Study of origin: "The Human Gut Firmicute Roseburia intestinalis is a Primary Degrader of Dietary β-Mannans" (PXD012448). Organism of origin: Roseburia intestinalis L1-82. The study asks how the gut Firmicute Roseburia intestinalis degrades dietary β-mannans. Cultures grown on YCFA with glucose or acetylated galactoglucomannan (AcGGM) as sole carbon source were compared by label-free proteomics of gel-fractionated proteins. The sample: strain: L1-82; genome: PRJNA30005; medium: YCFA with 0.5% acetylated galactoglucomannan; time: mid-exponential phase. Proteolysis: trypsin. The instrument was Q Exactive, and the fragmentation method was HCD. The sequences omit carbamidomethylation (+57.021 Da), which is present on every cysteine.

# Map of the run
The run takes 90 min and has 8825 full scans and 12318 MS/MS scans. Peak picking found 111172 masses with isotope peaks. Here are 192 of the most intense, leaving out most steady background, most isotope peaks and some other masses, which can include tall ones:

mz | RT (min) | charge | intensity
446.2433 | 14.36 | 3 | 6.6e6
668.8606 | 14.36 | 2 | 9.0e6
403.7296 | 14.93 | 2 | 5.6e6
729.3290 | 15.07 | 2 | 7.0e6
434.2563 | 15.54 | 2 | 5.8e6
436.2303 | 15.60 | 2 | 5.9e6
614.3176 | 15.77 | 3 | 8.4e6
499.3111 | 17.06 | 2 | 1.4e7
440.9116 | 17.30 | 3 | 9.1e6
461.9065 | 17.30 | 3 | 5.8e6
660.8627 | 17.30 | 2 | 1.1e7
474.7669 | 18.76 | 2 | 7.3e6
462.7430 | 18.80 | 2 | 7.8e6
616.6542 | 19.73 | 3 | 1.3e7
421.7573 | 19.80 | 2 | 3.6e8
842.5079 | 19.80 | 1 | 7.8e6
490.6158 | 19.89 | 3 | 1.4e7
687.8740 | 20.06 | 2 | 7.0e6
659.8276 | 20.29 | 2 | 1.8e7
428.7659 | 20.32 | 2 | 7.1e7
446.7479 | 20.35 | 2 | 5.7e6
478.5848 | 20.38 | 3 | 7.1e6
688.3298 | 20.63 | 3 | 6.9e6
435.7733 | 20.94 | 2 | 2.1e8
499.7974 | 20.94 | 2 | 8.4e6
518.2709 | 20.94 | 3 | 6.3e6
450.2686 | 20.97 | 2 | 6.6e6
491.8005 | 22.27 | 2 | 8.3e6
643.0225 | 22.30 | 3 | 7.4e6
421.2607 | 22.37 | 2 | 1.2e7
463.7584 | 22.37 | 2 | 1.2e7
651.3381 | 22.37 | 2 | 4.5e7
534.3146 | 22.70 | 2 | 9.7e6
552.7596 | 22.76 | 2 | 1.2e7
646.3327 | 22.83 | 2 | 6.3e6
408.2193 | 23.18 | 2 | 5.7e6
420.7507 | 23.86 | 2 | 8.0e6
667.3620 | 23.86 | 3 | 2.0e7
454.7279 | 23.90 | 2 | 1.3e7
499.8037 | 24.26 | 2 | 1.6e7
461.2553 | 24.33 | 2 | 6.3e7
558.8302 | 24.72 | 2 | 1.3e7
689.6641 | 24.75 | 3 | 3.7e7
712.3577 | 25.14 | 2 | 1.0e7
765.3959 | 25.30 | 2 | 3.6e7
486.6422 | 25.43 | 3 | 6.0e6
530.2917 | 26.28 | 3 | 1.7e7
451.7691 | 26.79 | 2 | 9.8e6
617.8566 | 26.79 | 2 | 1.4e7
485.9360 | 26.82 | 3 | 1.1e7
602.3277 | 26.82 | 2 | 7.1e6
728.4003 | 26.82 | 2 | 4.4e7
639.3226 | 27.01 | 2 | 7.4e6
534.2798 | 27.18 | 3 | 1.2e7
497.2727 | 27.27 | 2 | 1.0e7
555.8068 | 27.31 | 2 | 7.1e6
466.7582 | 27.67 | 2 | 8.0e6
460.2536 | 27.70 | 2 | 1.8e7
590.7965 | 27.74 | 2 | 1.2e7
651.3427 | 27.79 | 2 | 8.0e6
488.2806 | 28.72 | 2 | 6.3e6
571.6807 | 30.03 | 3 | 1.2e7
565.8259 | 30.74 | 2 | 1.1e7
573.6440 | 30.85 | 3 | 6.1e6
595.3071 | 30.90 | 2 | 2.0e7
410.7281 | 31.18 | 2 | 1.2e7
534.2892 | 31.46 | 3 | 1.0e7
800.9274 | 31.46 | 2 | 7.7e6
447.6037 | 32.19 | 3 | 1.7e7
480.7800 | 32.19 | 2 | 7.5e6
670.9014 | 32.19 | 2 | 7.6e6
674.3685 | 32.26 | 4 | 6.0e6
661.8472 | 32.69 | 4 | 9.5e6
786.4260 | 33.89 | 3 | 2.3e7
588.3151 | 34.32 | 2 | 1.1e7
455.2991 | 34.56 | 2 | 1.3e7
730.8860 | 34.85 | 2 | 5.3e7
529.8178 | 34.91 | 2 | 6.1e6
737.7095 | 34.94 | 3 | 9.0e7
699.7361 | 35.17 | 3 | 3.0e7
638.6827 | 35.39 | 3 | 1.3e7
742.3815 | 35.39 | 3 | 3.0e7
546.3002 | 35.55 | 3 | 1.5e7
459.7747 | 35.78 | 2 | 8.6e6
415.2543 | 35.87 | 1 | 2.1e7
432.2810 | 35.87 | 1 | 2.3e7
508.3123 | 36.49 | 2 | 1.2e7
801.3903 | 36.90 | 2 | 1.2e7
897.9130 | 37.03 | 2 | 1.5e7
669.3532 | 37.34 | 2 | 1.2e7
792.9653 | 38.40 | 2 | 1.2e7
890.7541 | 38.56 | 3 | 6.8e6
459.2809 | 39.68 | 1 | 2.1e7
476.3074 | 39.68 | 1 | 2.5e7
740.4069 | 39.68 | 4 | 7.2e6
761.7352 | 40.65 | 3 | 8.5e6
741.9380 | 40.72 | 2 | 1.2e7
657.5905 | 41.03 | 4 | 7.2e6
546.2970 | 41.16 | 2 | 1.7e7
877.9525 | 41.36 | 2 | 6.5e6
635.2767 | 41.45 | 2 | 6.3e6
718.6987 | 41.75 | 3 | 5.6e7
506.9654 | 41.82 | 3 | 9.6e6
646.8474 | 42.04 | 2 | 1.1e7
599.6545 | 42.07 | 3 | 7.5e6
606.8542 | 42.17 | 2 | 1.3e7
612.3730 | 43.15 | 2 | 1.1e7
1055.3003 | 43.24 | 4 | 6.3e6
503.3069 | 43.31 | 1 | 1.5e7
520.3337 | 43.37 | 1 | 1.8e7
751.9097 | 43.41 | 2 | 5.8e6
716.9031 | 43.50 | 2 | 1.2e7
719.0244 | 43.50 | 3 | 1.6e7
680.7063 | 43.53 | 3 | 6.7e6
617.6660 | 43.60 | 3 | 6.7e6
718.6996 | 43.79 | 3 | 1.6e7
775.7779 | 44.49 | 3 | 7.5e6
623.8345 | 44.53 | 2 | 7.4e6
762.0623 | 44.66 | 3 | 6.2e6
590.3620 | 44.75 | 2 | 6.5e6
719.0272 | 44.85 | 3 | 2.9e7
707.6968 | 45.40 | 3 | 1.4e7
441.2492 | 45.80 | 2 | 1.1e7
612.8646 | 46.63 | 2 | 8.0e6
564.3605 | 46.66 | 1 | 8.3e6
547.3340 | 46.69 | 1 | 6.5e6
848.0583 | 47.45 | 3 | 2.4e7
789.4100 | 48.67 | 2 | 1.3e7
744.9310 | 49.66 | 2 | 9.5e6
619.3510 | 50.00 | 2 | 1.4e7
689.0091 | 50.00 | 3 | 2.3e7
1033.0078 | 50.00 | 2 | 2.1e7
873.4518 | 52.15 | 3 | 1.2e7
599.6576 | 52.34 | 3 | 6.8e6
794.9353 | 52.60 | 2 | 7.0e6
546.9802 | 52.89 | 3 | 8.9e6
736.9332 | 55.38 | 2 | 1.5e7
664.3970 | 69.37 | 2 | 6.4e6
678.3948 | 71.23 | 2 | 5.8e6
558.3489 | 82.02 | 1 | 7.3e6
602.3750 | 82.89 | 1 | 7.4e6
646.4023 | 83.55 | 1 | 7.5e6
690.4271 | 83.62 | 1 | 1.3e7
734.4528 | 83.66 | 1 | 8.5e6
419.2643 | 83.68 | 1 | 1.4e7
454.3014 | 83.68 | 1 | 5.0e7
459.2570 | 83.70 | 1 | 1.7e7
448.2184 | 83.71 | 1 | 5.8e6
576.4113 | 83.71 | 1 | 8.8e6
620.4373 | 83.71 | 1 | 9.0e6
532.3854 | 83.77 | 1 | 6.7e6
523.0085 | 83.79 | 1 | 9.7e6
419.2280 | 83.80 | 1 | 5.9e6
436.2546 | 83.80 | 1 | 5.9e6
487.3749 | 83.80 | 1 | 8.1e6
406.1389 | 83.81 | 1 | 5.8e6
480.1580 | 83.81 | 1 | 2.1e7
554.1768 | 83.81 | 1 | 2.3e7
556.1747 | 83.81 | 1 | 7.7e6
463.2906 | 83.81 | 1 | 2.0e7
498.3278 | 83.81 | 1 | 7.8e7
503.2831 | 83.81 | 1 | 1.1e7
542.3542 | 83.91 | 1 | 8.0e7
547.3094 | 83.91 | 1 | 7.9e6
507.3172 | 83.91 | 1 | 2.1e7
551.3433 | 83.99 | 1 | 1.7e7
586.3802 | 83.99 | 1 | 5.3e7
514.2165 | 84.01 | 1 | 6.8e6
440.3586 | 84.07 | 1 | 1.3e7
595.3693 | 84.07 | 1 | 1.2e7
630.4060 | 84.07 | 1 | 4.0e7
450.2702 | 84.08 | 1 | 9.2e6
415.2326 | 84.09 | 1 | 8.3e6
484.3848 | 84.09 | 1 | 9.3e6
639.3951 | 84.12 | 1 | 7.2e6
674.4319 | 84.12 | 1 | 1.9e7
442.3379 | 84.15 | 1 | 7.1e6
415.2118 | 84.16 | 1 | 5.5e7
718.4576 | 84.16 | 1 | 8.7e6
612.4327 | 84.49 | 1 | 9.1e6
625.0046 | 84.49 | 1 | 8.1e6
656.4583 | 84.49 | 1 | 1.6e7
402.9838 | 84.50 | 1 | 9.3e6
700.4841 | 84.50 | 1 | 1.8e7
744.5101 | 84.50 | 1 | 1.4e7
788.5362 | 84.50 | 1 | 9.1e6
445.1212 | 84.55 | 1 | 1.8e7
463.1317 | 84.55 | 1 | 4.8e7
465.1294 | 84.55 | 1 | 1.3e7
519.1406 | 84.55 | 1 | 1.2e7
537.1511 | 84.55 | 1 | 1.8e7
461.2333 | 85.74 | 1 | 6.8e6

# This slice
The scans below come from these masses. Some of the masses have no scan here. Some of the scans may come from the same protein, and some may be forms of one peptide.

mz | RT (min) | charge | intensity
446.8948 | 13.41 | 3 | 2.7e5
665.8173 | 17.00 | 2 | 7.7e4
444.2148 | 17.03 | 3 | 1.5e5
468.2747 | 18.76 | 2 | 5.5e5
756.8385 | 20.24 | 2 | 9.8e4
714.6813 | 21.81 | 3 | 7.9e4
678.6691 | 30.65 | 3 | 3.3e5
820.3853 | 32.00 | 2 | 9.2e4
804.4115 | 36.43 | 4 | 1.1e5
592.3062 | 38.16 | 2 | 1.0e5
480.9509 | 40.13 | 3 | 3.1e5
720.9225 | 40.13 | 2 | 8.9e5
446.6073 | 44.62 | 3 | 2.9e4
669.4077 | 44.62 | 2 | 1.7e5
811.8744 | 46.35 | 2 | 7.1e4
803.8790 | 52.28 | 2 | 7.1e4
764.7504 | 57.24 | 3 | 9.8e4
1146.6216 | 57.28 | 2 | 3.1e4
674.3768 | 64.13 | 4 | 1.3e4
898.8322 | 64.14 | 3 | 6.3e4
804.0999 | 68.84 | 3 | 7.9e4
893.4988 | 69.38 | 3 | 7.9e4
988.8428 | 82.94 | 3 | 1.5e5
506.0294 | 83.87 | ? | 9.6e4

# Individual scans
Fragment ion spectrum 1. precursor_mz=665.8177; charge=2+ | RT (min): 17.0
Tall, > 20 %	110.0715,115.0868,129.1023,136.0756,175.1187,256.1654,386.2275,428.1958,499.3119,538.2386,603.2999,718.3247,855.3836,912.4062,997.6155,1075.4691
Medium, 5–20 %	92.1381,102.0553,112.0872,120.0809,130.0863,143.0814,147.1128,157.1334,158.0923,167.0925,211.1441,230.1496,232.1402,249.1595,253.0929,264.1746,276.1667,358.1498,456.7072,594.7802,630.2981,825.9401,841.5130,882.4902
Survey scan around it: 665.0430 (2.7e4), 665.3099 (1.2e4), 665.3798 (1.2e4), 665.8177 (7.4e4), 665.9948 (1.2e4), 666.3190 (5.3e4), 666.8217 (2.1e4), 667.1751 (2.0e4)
Assignments: {"immonium H": 110.07, "immonium R-NH3": 112.09, "a2": 115.09, "immonium Y": 136.08, "b2": 143.08, "y1-NH3": 158.09, "y1": 175.12, "y2": 232.14, "int HD": 253.09, "b3": 256.17, "int YGH": 358.15, "y7²⁺": 428.20, "y8²⁺": 456.71, "y9²⁺": 538.24, "y10²⁺": 594.78, "y5": 603.30, "y11²⁺": 630.30, "y6": 718.32, "y7": 855.38, "y8": 912.41, "y9": 1075.47}
Interpretation: AAIYGHDANWGR (0.99)

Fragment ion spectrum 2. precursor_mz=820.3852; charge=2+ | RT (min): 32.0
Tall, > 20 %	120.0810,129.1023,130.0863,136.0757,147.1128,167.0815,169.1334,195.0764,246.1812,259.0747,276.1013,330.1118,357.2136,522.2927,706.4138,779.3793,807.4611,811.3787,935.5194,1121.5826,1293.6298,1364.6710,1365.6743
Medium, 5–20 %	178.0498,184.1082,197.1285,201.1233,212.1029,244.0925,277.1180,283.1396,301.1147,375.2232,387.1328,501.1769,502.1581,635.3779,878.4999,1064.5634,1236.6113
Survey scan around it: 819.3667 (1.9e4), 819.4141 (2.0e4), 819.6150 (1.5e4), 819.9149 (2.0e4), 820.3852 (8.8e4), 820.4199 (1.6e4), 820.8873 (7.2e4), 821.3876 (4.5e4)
Assignments: {"immonium F": 120.08, "y1-H2O": 129.10, "y1-NH3": 130.09, "y1": 147.11, "b2-CH4SO": 212.10, "int AGD": 244.09, "y2": 246.18, "b2-NH3": 259.07, "b2": 276.10, "int FE": 277.12, "b3-CH4SO": 283.14, "int AGDG": 301.11, "b3-NH3": 330.11, "y3-H2O": 357.21, "y3": 375.22, "b4-NH3": 387.13, "b5-H2O": 501.18, "b5-NH3": 502.16, "y4": 522.29, "y5": 635.38, "y6": 706.41, "y7": 807.46, "precursor-H2O²⁺": 811.38, "y8": 878.50, "y9": 935.52, "y10": 1064.56, "y11": 1121.58, "y12": 1236.61, "y13": 1293.63, "y14": 1364.67, "y14 13C": 1365.67}
Interpretation: QM[+15.9949]AGDGEGATALFEVK (0.99)

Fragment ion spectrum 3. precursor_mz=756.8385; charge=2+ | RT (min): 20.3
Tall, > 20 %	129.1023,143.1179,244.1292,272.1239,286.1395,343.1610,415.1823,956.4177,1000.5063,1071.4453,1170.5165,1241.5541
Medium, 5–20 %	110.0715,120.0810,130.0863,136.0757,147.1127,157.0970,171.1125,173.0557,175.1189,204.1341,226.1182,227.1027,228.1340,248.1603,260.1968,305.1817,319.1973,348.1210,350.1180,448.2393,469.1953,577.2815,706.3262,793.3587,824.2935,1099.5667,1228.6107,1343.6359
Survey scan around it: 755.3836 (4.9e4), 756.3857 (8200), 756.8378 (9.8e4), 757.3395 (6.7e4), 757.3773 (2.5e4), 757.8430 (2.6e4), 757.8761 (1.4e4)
Assignments: {"y1-H2O": 129.10, "y1-NH3": 130.09, "immonium Y": 136.08, "int VA-CO": 143.12, "y1": 147.11, "int GV": 157.10, "int VA": 171.11, "b2": 173.06, "int GVA": 228.13, "a3": 244.13, "y2": 248.16, "b3": 272.12, "int AVD": 286.14, "y3": 319.20, "b4": 343.16, "y4": 448.24, "y5": 577.28, "y6": 706.33, "y7": 793.36, "y8": 956.42, "y9": 1071.45, "y10": 1170.52, "y11": 1241.55}
Interpretation: DGVAVDYSEEEATK (0.99)

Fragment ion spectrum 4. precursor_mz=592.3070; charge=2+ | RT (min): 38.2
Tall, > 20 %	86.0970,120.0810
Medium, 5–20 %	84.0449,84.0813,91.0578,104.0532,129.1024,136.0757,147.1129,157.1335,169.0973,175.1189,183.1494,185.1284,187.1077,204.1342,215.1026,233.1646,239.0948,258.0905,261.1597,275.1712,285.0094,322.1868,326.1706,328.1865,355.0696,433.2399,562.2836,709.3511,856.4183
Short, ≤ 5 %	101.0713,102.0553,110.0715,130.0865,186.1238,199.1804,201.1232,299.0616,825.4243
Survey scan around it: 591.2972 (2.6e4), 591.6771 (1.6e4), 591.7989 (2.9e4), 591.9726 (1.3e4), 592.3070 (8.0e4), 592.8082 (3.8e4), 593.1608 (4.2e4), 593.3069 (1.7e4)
Assignments: {"immonium E-H2O": 84.04, "immonium K-NH3": 84.08, "immonium L/I": 86.10, "immonium E": 102.06, "immonium F": 120.08, "y1-H2O": 129.10, "y1-NH3": 130.09, "y1": 147.11, "y2-H2O": 186.12, "a2": 187.11, "y2": 204.13, "b2": 215.10, "int LF-CO": 233.16, "int LF": 261.16, "y3": 275.17, "b3": 328.19, "y5": 433.24, "y6": 562.28, "y7": 709.35, "y8": 856.42}
Interpretation: VDLFFESAAGK (0.99)

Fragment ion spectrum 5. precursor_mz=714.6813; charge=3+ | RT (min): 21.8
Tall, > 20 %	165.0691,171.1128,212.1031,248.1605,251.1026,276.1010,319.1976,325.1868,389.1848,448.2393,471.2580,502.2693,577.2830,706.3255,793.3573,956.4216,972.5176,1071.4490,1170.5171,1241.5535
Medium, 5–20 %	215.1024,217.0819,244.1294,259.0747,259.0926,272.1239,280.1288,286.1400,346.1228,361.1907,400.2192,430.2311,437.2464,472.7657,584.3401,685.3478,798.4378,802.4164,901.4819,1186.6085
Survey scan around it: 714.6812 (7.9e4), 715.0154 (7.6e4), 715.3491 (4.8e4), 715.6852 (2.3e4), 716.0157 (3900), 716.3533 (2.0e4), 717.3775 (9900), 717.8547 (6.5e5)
Relative to scan 3, this peptide measures about 629.36 Da heavier. Shared peaks include scan 3's y4, y5, y6, y7, y8, y9, y10 and y11. Shifted by that mass: that scan's b2 to 802.42 (b7 here), b3 to 901.48 (b8 here), b4 to 972.52 (b9 here).
Assignments: {"int VA": 171.11, "b2-CH4SO": 212.10, "int VD": 215.10, "int SE": 217.08, "int KD": 244.13, "y2": 248.16, "int YS": 251.10, "b2-NH3": 259.07, "int EE": 259.09, "int DGV": 272.12, "b2": 276.10, "int AVD": 286.14, "y3": 319.20, "b3-CH4SO": 325.19, "int SEE": 346.12, "a3": 361.19, "b3": 389.18, "int KDGV": 400.22, "y4-H2O": 430.23, "y4": 448.24, "b4": 502.27, "y5": 577.28, "y6": 706.33, "y7": 793.36, "b7": 802.42, "b8": 901.48, "y8": 956.42, "b9": 972.52, "y9": 1071.45, "y10": 1170.52, "b11": 1186.61, "y11": 1241.55}
Interpretation: M[+15.9949]QIIKDGVAVDYSEEEATK (0.99)

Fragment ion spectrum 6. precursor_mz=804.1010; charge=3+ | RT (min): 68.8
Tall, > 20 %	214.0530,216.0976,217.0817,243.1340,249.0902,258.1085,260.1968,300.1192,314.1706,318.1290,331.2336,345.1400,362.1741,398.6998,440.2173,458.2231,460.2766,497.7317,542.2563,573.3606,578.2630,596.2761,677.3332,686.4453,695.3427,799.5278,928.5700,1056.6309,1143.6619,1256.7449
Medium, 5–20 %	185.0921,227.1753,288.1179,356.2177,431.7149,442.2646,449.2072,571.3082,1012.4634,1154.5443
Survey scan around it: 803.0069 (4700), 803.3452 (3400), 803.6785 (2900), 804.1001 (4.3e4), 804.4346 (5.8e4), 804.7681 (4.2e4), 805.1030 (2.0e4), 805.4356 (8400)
Assignments: {"b2-CH4SO": 185.09, "int SQ": 216.10, "int TD": 217.08, "int LL": 227.18, "int EL": 243.13, "b2": 249.09, "int QE": 258.11, "y2": 260.20, "int TDA": 288.12, "int TTD-H2O": 300.12, "int LEA": 314.17, "int TTD": 318.13, "y3": 331.23, "int SQE": 345.14, "int ELL": 356.22, "b3": 362.17, "y4-H2O": 442.26, "b4": 449.21, "int ISQE": 458.22, "y4": 460.28, "y5": 573.36, "b5-H2O": 578.26, "b5": 596.28, "b6-H2O": 677.33, "y6": 686.45, "b6": 695.34, "y7": 799.53, "y8": 928.57, "b9": 1012.46, "y9": 1056.63, "y10": 1143.66, "b11": 1154.54, "y11": 1256.74}
Interpretation: TM[+15.9949]LSFVTTDAAISQELLLEALK (0.99)

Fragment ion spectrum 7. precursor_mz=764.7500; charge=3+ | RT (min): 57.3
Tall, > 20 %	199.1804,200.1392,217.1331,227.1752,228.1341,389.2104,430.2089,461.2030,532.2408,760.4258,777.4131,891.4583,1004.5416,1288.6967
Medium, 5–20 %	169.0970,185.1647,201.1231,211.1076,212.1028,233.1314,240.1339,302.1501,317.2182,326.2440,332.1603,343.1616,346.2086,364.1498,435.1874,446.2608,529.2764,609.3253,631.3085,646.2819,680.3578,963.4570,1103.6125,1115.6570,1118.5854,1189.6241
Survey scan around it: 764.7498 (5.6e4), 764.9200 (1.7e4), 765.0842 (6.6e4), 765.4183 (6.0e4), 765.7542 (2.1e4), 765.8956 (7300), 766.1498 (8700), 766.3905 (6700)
Assignments: {"int PA": 169.10, "a2": 199.18, "int IN-CO": 200.14, "int VT": 201.12, "int NP": 212.10, "b2": 227.18, "int IN": 228.13, "int PFG": 302.15, "y3": 317.22, "b3": 326.24, "int PAY": 332.16, "int AYE": 364.15, "y7²⁺": 389.21, "int PFGGA": 430.21, "int TGFE": 435.19, "y4": 446.26, "int PAYE": 461.20, "int PFGGAV": 529.28, "int PAYEA": 532.24, "y5": 609.33, "int PAYEAV": 631.31, "y6": 680.36, "b7": 760.43, "y7": 777.41, "y8": 891.46, "b9": 1004.54, "y10": 1103.61, "b11": 1118.59, "b12": 1189.62, "b13": 1288.70}
Interpretation: ILVTGFEPFGGAVINPAYEAVK (0.99)

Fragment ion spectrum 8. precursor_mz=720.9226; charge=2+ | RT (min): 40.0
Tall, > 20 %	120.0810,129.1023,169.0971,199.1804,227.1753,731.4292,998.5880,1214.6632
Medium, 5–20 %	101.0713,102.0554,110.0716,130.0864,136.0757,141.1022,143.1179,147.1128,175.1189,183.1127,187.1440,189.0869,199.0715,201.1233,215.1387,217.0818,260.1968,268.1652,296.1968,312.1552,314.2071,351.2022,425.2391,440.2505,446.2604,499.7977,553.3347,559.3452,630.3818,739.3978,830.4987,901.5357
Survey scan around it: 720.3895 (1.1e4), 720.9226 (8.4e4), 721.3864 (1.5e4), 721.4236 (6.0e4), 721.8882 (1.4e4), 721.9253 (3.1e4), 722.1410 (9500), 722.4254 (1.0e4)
Assignments: {"immonium E": 102.06, "y1-H2O": 129.10, "y1-NH3": 130.09, "int PA-CO": 141.10, "y1": 147.11, "int PA": 169.10, "int LS-H2O": 183.11, "int SE-CO": 189.09, "int SE-H2O": 199.07, "a2": 199.18, "int LS": 201.12, "int SE": 217.08, "b2": 227.18, "y2": 260.20, "int PAV": 268.17, "b3-H2O": 296.20, "b3": 314.21, "b4-H2O": 425.24, "int PAVTA": 440.25, "y4": 446.26, "y10²⁺": 499.80, "int PAVTAI": 553.33, "y5": 559.35, "y6": 630.38, "y7": 731.43, "y8": 830.50, "y9": 901.54, "y10": 998.59, "y12": 1214.66}
Interpretation: ILSEPAVTAIADIK (0.99)

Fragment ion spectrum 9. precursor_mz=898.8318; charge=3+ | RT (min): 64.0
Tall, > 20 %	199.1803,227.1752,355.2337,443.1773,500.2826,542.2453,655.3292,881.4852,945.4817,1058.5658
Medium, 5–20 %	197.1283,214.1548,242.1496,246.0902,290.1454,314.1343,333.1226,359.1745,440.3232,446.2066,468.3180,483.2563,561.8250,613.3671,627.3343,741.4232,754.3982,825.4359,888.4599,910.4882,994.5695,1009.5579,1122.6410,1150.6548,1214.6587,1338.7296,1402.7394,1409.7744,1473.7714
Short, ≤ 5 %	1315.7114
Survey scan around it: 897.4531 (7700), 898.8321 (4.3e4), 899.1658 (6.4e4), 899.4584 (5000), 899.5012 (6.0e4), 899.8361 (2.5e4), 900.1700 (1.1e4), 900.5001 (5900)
Assignments: {"a2": 199.18, "int LQ-CO": 214.15, "b2": 227.18, "int LQ": 242.15, "y2": 290.15, "int PTD": 314.13, "int GM[+15.9949]Q": 333.12, "b3": 355.23, "a4": 440.32, "int PTDE": 443.18, "int IGM[+15.9949]Q": 446.21, "b4": 468.32, "y4-NH3": 483.26, "y4": 500.28, "int PTDEV": 542.25, "y5": 613.37, "int PTDEVL": 655.33, "y6": 741.42, "y8-CH4SO": 881.49, "y7": 888.46, "b8": 910.49, "y8": 945.48, "y9-CH4SO": 994.57, "b9": 1009.56, "y9": 1058.57, "b10": 1122.64, "y11-CH4SO": 1150.65, "y11": 1214.66, "y12": 1315.71, "y13-CH4SO": 1338.73, "y13": 1402.74, "y14-CH4SO": 1409.77, "y14": 1473.77}
Interpretation: LLQIPTDEVLVASTGVIGM[+15.9949]QLPIDR (0.99)

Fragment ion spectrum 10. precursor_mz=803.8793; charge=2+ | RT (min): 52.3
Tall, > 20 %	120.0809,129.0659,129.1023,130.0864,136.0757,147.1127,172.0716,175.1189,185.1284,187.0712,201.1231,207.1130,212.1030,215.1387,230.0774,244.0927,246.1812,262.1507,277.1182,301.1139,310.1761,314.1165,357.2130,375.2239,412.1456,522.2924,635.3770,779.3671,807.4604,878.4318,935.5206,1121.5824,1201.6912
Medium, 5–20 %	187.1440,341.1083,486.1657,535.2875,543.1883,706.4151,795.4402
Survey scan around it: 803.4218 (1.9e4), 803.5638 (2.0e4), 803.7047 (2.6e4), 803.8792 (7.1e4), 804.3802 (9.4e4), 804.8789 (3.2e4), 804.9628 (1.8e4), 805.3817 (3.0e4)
Relative to scan 2, the neutral mass is about 33.01 Da lighter. Recurring here: that scan's y2, y3, y4, y5, y6, y7, y9 and y11.
Assignments: {"immonium F": 120.08, "int AG": 129.07, "y1-H2O": 129.10, "y1-NH3": 130.09, "y1": 147.11, "int AL": 185.13, "int GE": 187.07, "int GDG": 230.08, "int AGD": 244.09, "y2": 246.18, "int FE": 277.12, "int AGDG": 301.11, "b3": 314.12, "y3-H2O": 357.21, "y3": 375.22, "b5": 486.17, "y4": 522.29, "b6": 543.19, "y5": 635.38, "y6": 706.42, "y7": 807.46, "y9": 935.52, "y11": 1121.58}
Interpretation: [-17.0265]-QMAGDGEGATALFEVK (0.99)

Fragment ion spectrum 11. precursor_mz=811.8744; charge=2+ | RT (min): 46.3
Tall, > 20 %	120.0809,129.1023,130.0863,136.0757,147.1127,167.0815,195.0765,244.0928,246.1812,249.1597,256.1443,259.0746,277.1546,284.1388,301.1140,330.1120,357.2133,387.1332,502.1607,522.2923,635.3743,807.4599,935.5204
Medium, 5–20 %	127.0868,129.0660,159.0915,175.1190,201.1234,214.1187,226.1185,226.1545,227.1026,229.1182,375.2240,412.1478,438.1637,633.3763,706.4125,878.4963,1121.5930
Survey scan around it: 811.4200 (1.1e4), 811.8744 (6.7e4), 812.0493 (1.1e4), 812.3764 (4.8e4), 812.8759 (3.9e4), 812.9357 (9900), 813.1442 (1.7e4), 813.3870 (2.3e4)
Compared with scan 10, the neutral mass is about 15.99 Da heavier. The peaks in common include scan 10's y2, y3, y4, y5, y6, y7, y9 and y11. Moved by the same mass: that scan's b3 to 330.11, b5 to 502.16.
Assignments: {"immonium F": 120.08, "int AG": 129.07, "y1-H2O": 129.10, "y1-NH3": 130.09, "y1": 147.11, "b2-CH4SO": 195.08, "int EV-CO": 201.12, "int EV": 229.12, "int AGD": 244.09, "y2": 246.18, "b2": 259.07, "int AGDG": 301.11, "b3": 330.11, "y3-H2O": 357.21, "y3": 375.22, "b4": 387.13, "b5-CH4SO": 438.16, "b5": 502.16, "y4": 522.29, "y5": 635.37, "y6": 706.41, "y7": 807.46, "y8": 878.50, "y9": 935.52, "y11": 1121.59}
Interpretation: [-17.0265]-QM[+15.9949]AGDGEGATALFEVK (0.99)

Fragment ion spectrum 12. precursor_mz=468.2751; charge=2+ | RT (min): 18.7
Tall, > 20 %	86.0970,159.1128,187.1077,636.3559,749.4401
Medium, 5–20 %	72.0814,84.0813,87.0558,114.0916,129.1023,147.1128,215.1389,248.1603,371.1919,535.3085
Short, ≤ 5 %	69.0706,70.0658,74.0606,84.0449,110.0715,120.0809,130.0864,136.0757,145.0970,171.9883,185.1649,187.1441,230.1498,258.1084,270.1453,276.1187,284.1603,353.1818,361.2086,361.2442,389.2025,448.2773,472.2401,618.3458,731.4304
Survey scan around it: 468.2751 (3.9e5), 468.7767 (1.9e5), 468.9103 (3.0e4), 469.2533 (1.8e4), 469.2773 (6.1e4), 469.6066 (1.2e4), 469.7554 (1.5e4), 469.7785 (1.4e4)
Assignments: {"immonium V": 72.08, "immonium T": 74.06, "immonium K-NH3": 84.08, "immonium L/I": 86.10, "y1-H2O": 129.10, "y1-NH3": 130.09, "y1": 147.11, "a2": 159.11, "b2": 187.11, "int IT-CO": 187.14, "int IT": 215.14, "y2-H2O": 230.15, "y2": 248.16, "int TSS-H2O": 258.11, "int TSS": 276.12, "y3": 361.24, "int ITSS": 389.20, "y4": 448.28, "y5": 535.31, "y6-H2O": 618.35, "y6": 636.36, "y7-H2O": 731.43, "y7": 749.44}
Interpretation: SVITSSLTK (0.99)

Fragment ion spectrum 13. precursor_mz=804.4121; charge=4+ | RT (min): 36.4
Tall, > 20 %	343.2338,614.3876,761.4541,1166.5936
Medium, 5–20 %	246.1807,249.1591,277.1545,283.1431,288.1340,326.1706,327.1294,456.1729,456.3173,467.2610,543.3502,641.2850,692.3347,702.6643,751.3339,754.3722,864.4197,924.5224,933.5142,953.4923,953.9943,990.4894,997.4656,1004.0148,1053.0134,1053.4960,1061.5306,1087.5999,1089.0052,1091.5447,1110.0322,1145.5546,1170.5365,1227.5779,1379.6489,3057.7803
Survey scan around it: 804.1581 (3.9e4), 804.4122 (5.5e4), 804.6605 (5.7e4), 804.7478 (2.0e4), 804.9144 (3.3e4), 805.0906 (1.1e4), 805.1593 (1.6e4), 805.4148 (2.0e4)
Assignments: {"y2": 246.18, "b3": 326.17, "int PDN": 327.13, "y3": 343.23, "int PDNE": 456.17, "y4": 456.32, "y5": 543.35, "y6": 614.39, "int PDNEGK": 641.29, "b7": 754.37, "y7": 761.45, "b8-H2O": 864.42, "y8": 924.52, "y17²⁺": 953.49, "y17²⁺ 13C": 953.99, "y18²⁺": 1004.01, "b19²⁺": 1053.01, "y19²⁺": 1061.53, "b20²⁺": 1110.03, "b21²⁺": 1145.55, "y21²⁺": 1166.59, "b25²⁺": 1379.65}
Interpretation: IPDNEGKQPLDTPIREDGENAYFASLPVK at M+1 (0.99)

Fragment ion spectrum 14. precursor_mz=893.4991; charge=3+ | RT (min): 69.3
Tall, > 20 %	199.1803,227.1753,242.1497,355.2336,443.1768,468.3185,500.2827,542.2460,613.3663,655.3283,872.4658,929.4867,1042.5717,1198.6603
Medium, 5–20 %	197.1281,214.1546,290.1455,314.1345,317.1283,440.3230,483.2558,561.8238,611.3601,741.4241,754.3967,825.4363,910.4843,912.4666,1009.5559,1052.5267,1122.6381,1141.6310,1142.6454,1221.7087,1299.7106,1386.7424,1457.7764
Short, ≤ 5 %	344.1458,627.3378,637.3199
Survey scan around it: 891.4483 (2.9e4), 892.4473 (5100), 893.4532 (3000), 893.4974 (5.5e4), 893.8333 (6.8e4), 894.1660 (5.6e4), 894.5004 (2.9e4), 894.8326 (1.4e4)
Relative to scan 9, this peptide measures about 16.00 Da lighter. Shared peaks include scan 9's b4, b8, b9, b10, y2, y4, y5 and y6. Moved by the same mass: that scan's y7 to 872.47, y8 to 929.49, y9 to 1042.57, y11 to 1198.66, y12 to 1299.71.
Assignments: {"a2": 199.18, "int LQ-CO": 214.15, "b2": 227.18, "int LQ": 242.15, "y2": 290.15, "int PTD": 314.13, "int GMQ": 317.13, "int DEV": 344.15, "b3": 355.23, "a4": 440.32, "int PTDE": 443.18, "b4": 468.32, "y4-NH3": 483.26, "y4": 500.28, "int PTDEV": 542.25, "y5": 613.37, "int PTDEVL": 655.33, "y6": 741.42, "y7": 872.47, "b8": 910.48, "y8-NH3": 912.47, "y8": 929.49, "b9": 1009.56, "y9": 1042.57, "b10": 1122.64, "y10": 1141.63, "y11": 1198.66, "b11": 1221.71, "y12": 1299.71, "y13": 1386.74, "y14": 1457.78}
Interpretation: LLQIPTDEVLVASTGVIGMQLPIDR (0.99)

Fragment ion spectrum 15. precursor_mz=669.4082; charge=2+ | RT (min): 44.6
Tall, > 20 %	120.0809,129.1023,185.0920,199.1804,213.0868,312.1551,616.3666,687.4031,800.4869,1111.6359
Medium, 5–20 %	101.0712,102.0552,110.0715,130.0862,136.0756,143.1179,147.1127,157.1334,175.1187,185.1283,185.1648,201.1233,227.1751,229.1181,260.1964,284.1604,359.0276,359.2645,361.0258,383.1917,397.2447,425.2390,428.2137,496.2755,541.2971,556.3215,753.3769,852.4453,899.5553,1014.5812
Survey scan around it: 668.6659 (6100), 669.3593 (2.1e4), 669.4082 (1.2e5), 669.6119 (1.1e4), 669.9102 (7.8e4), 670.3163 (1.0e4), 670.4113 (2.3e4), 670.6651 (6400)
Assignments: {"immonium E": 102.06, "y1-H2O": 129.10, "y1-NH3": 130.09, "y1": 147.11, "int IA-CO": 157.13, "int PD-CO": 185.09, "int IA": 185.13, "a2": 199.18, "int EV-CO": 201.12, "int PD": 213.09, "b2": 227.18, "int EV": 229.12, "y2": 260.20, "int PDV": 312.16, "y3": 359.26, "int LPDV": 425.24, "int PDVIA": 496.28, "y11²⁺": 556.32, "y6": 616.37, "y7": 687.40, "y8": 800.49, "y9": 899.56, "y10": 1014.58, "y11": 1111.64}
Interpretation: LLPDVIAGAEVIK (0.99)

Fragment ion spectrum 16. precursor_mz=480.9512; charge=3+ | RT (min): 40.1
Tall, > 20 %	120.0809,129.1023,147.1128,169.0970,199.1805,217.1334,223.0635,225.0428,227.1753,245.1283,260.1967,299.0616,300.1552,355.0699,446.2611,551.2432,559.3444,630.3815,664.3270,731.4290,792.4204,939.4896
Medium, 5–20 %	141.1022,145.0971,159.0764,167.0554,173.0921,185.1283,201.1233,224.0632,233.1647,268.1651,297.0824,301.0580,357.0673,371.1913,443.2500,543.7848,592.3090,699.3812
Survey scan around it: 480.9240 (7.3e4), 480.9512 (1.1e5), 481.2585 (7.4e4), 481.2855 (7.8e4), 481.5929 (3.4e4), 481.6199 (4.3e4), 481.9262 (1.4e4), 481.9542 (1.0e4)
The same neutral mass as scan 8, in a different charge state and at about the same time. Shared peaks include that scan's b2, y1, y2, y4, y5, y6 and y7.
Assignments: {"y1-H2O": 129.10, "y1": 147.11, "a2": 199.18, "b2": 227.18, "y2": 260.20, "int PAV": 268.17, "int IAD": 300.16, "int AIAD": 371.19, "b4": 443.25, "y4": 446.26, "y5": 559.34, "y6": 630.38, "y7": 731.43}
Interpretation: ILSEPAVTAIADIK (0.99)
Probably co-isolated: ASVPFFKLMNMR, 3+, precursor 480.92. Ions: b2 159.08, y4 551.24, y5 664.33, y6 792.42, y7 939.49

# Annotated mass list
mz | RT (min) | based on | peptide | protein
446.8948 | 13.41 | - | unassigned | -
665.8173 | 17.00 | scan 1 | AAIYGHDANWGR | argJ
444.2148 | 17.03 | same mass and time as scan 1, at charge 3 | AAIYGHDANWGR | argJ
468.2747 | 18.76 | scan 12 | SVITSSLTK | argJ
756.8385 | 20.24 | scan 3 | DGVAVDYSEEEATK | argJ
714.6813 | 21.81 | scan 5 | M[+15.9949]QIIKDGVAVDYSEEEATK | argJ
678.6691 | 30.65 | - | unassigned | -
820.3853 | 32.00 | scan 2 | QM[+15.9949]AGDGEGATALFEVK | argJ
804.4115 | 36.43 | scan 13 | IPDNEGKQPLDTPIREDGENAYFASLPVK at M+1 | pcp
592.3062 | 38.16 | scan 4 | VDLFFESAAGK | argJ
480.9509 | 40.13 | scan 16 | ILSEPAVTAIADIK | argJ
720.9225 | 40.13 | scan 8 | ILSEPAVTAIADIK | argJ
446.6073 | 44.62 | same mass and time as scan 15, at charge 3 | LLPDVIAGAEVIK | pcp
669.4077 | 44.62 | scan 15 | LLPDVIAGAEVIK | pcp
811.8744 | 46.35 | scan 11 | [-17.0265]-QM[+15.9949]AGDGEGATALFEVK | argJ
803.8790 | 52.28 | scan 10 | [-17.0265]-QMAGDGEGATALFEVK | argJ
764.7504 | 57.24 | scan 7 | ILVTGFEPFGGAVINPAYEAVK | pcp
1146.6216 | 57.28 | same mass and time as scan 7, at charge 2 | ILVTGFEPFGGAVINPAYEAVK | pcp
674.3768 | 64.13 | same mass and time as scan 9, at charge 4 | LLQIPTDEVLVASTGVIGM[+15.9949]QLPIDR | argJ
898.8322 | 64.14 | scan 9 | LLQIPTDEVLVASTGVIGM[+15.9949]QLPIDR | argJ
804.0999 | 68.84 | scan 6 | TM[+15.9949]LSFVTTDAAISQELLLEALK | argJ
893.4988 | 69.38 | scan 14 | LLQIPTDEVLVASTGVIGMQLPIDR | argJ
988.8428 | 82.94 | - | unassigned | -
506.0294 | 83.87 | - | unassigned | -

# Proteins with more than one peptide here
- Scans 1, 2, 3, 4, 5, 6, 8, 9, 10, 11, 12, 14 and 16: 9 peptides of Arginine biosynthesis bifunctional protein ArgJ (argJ, C7GEI1). These scans cover residues 119-143, 208-229, 288-303, 319-339 and 356-399 of its 425 residues.
- Scans 7, 13 and 15: 3 peptides of Pyrrolidone-carboxylate peptidase (pcp, C7G5Z8). These scans cover residues 19-53 and 105-133 of its 230 residues.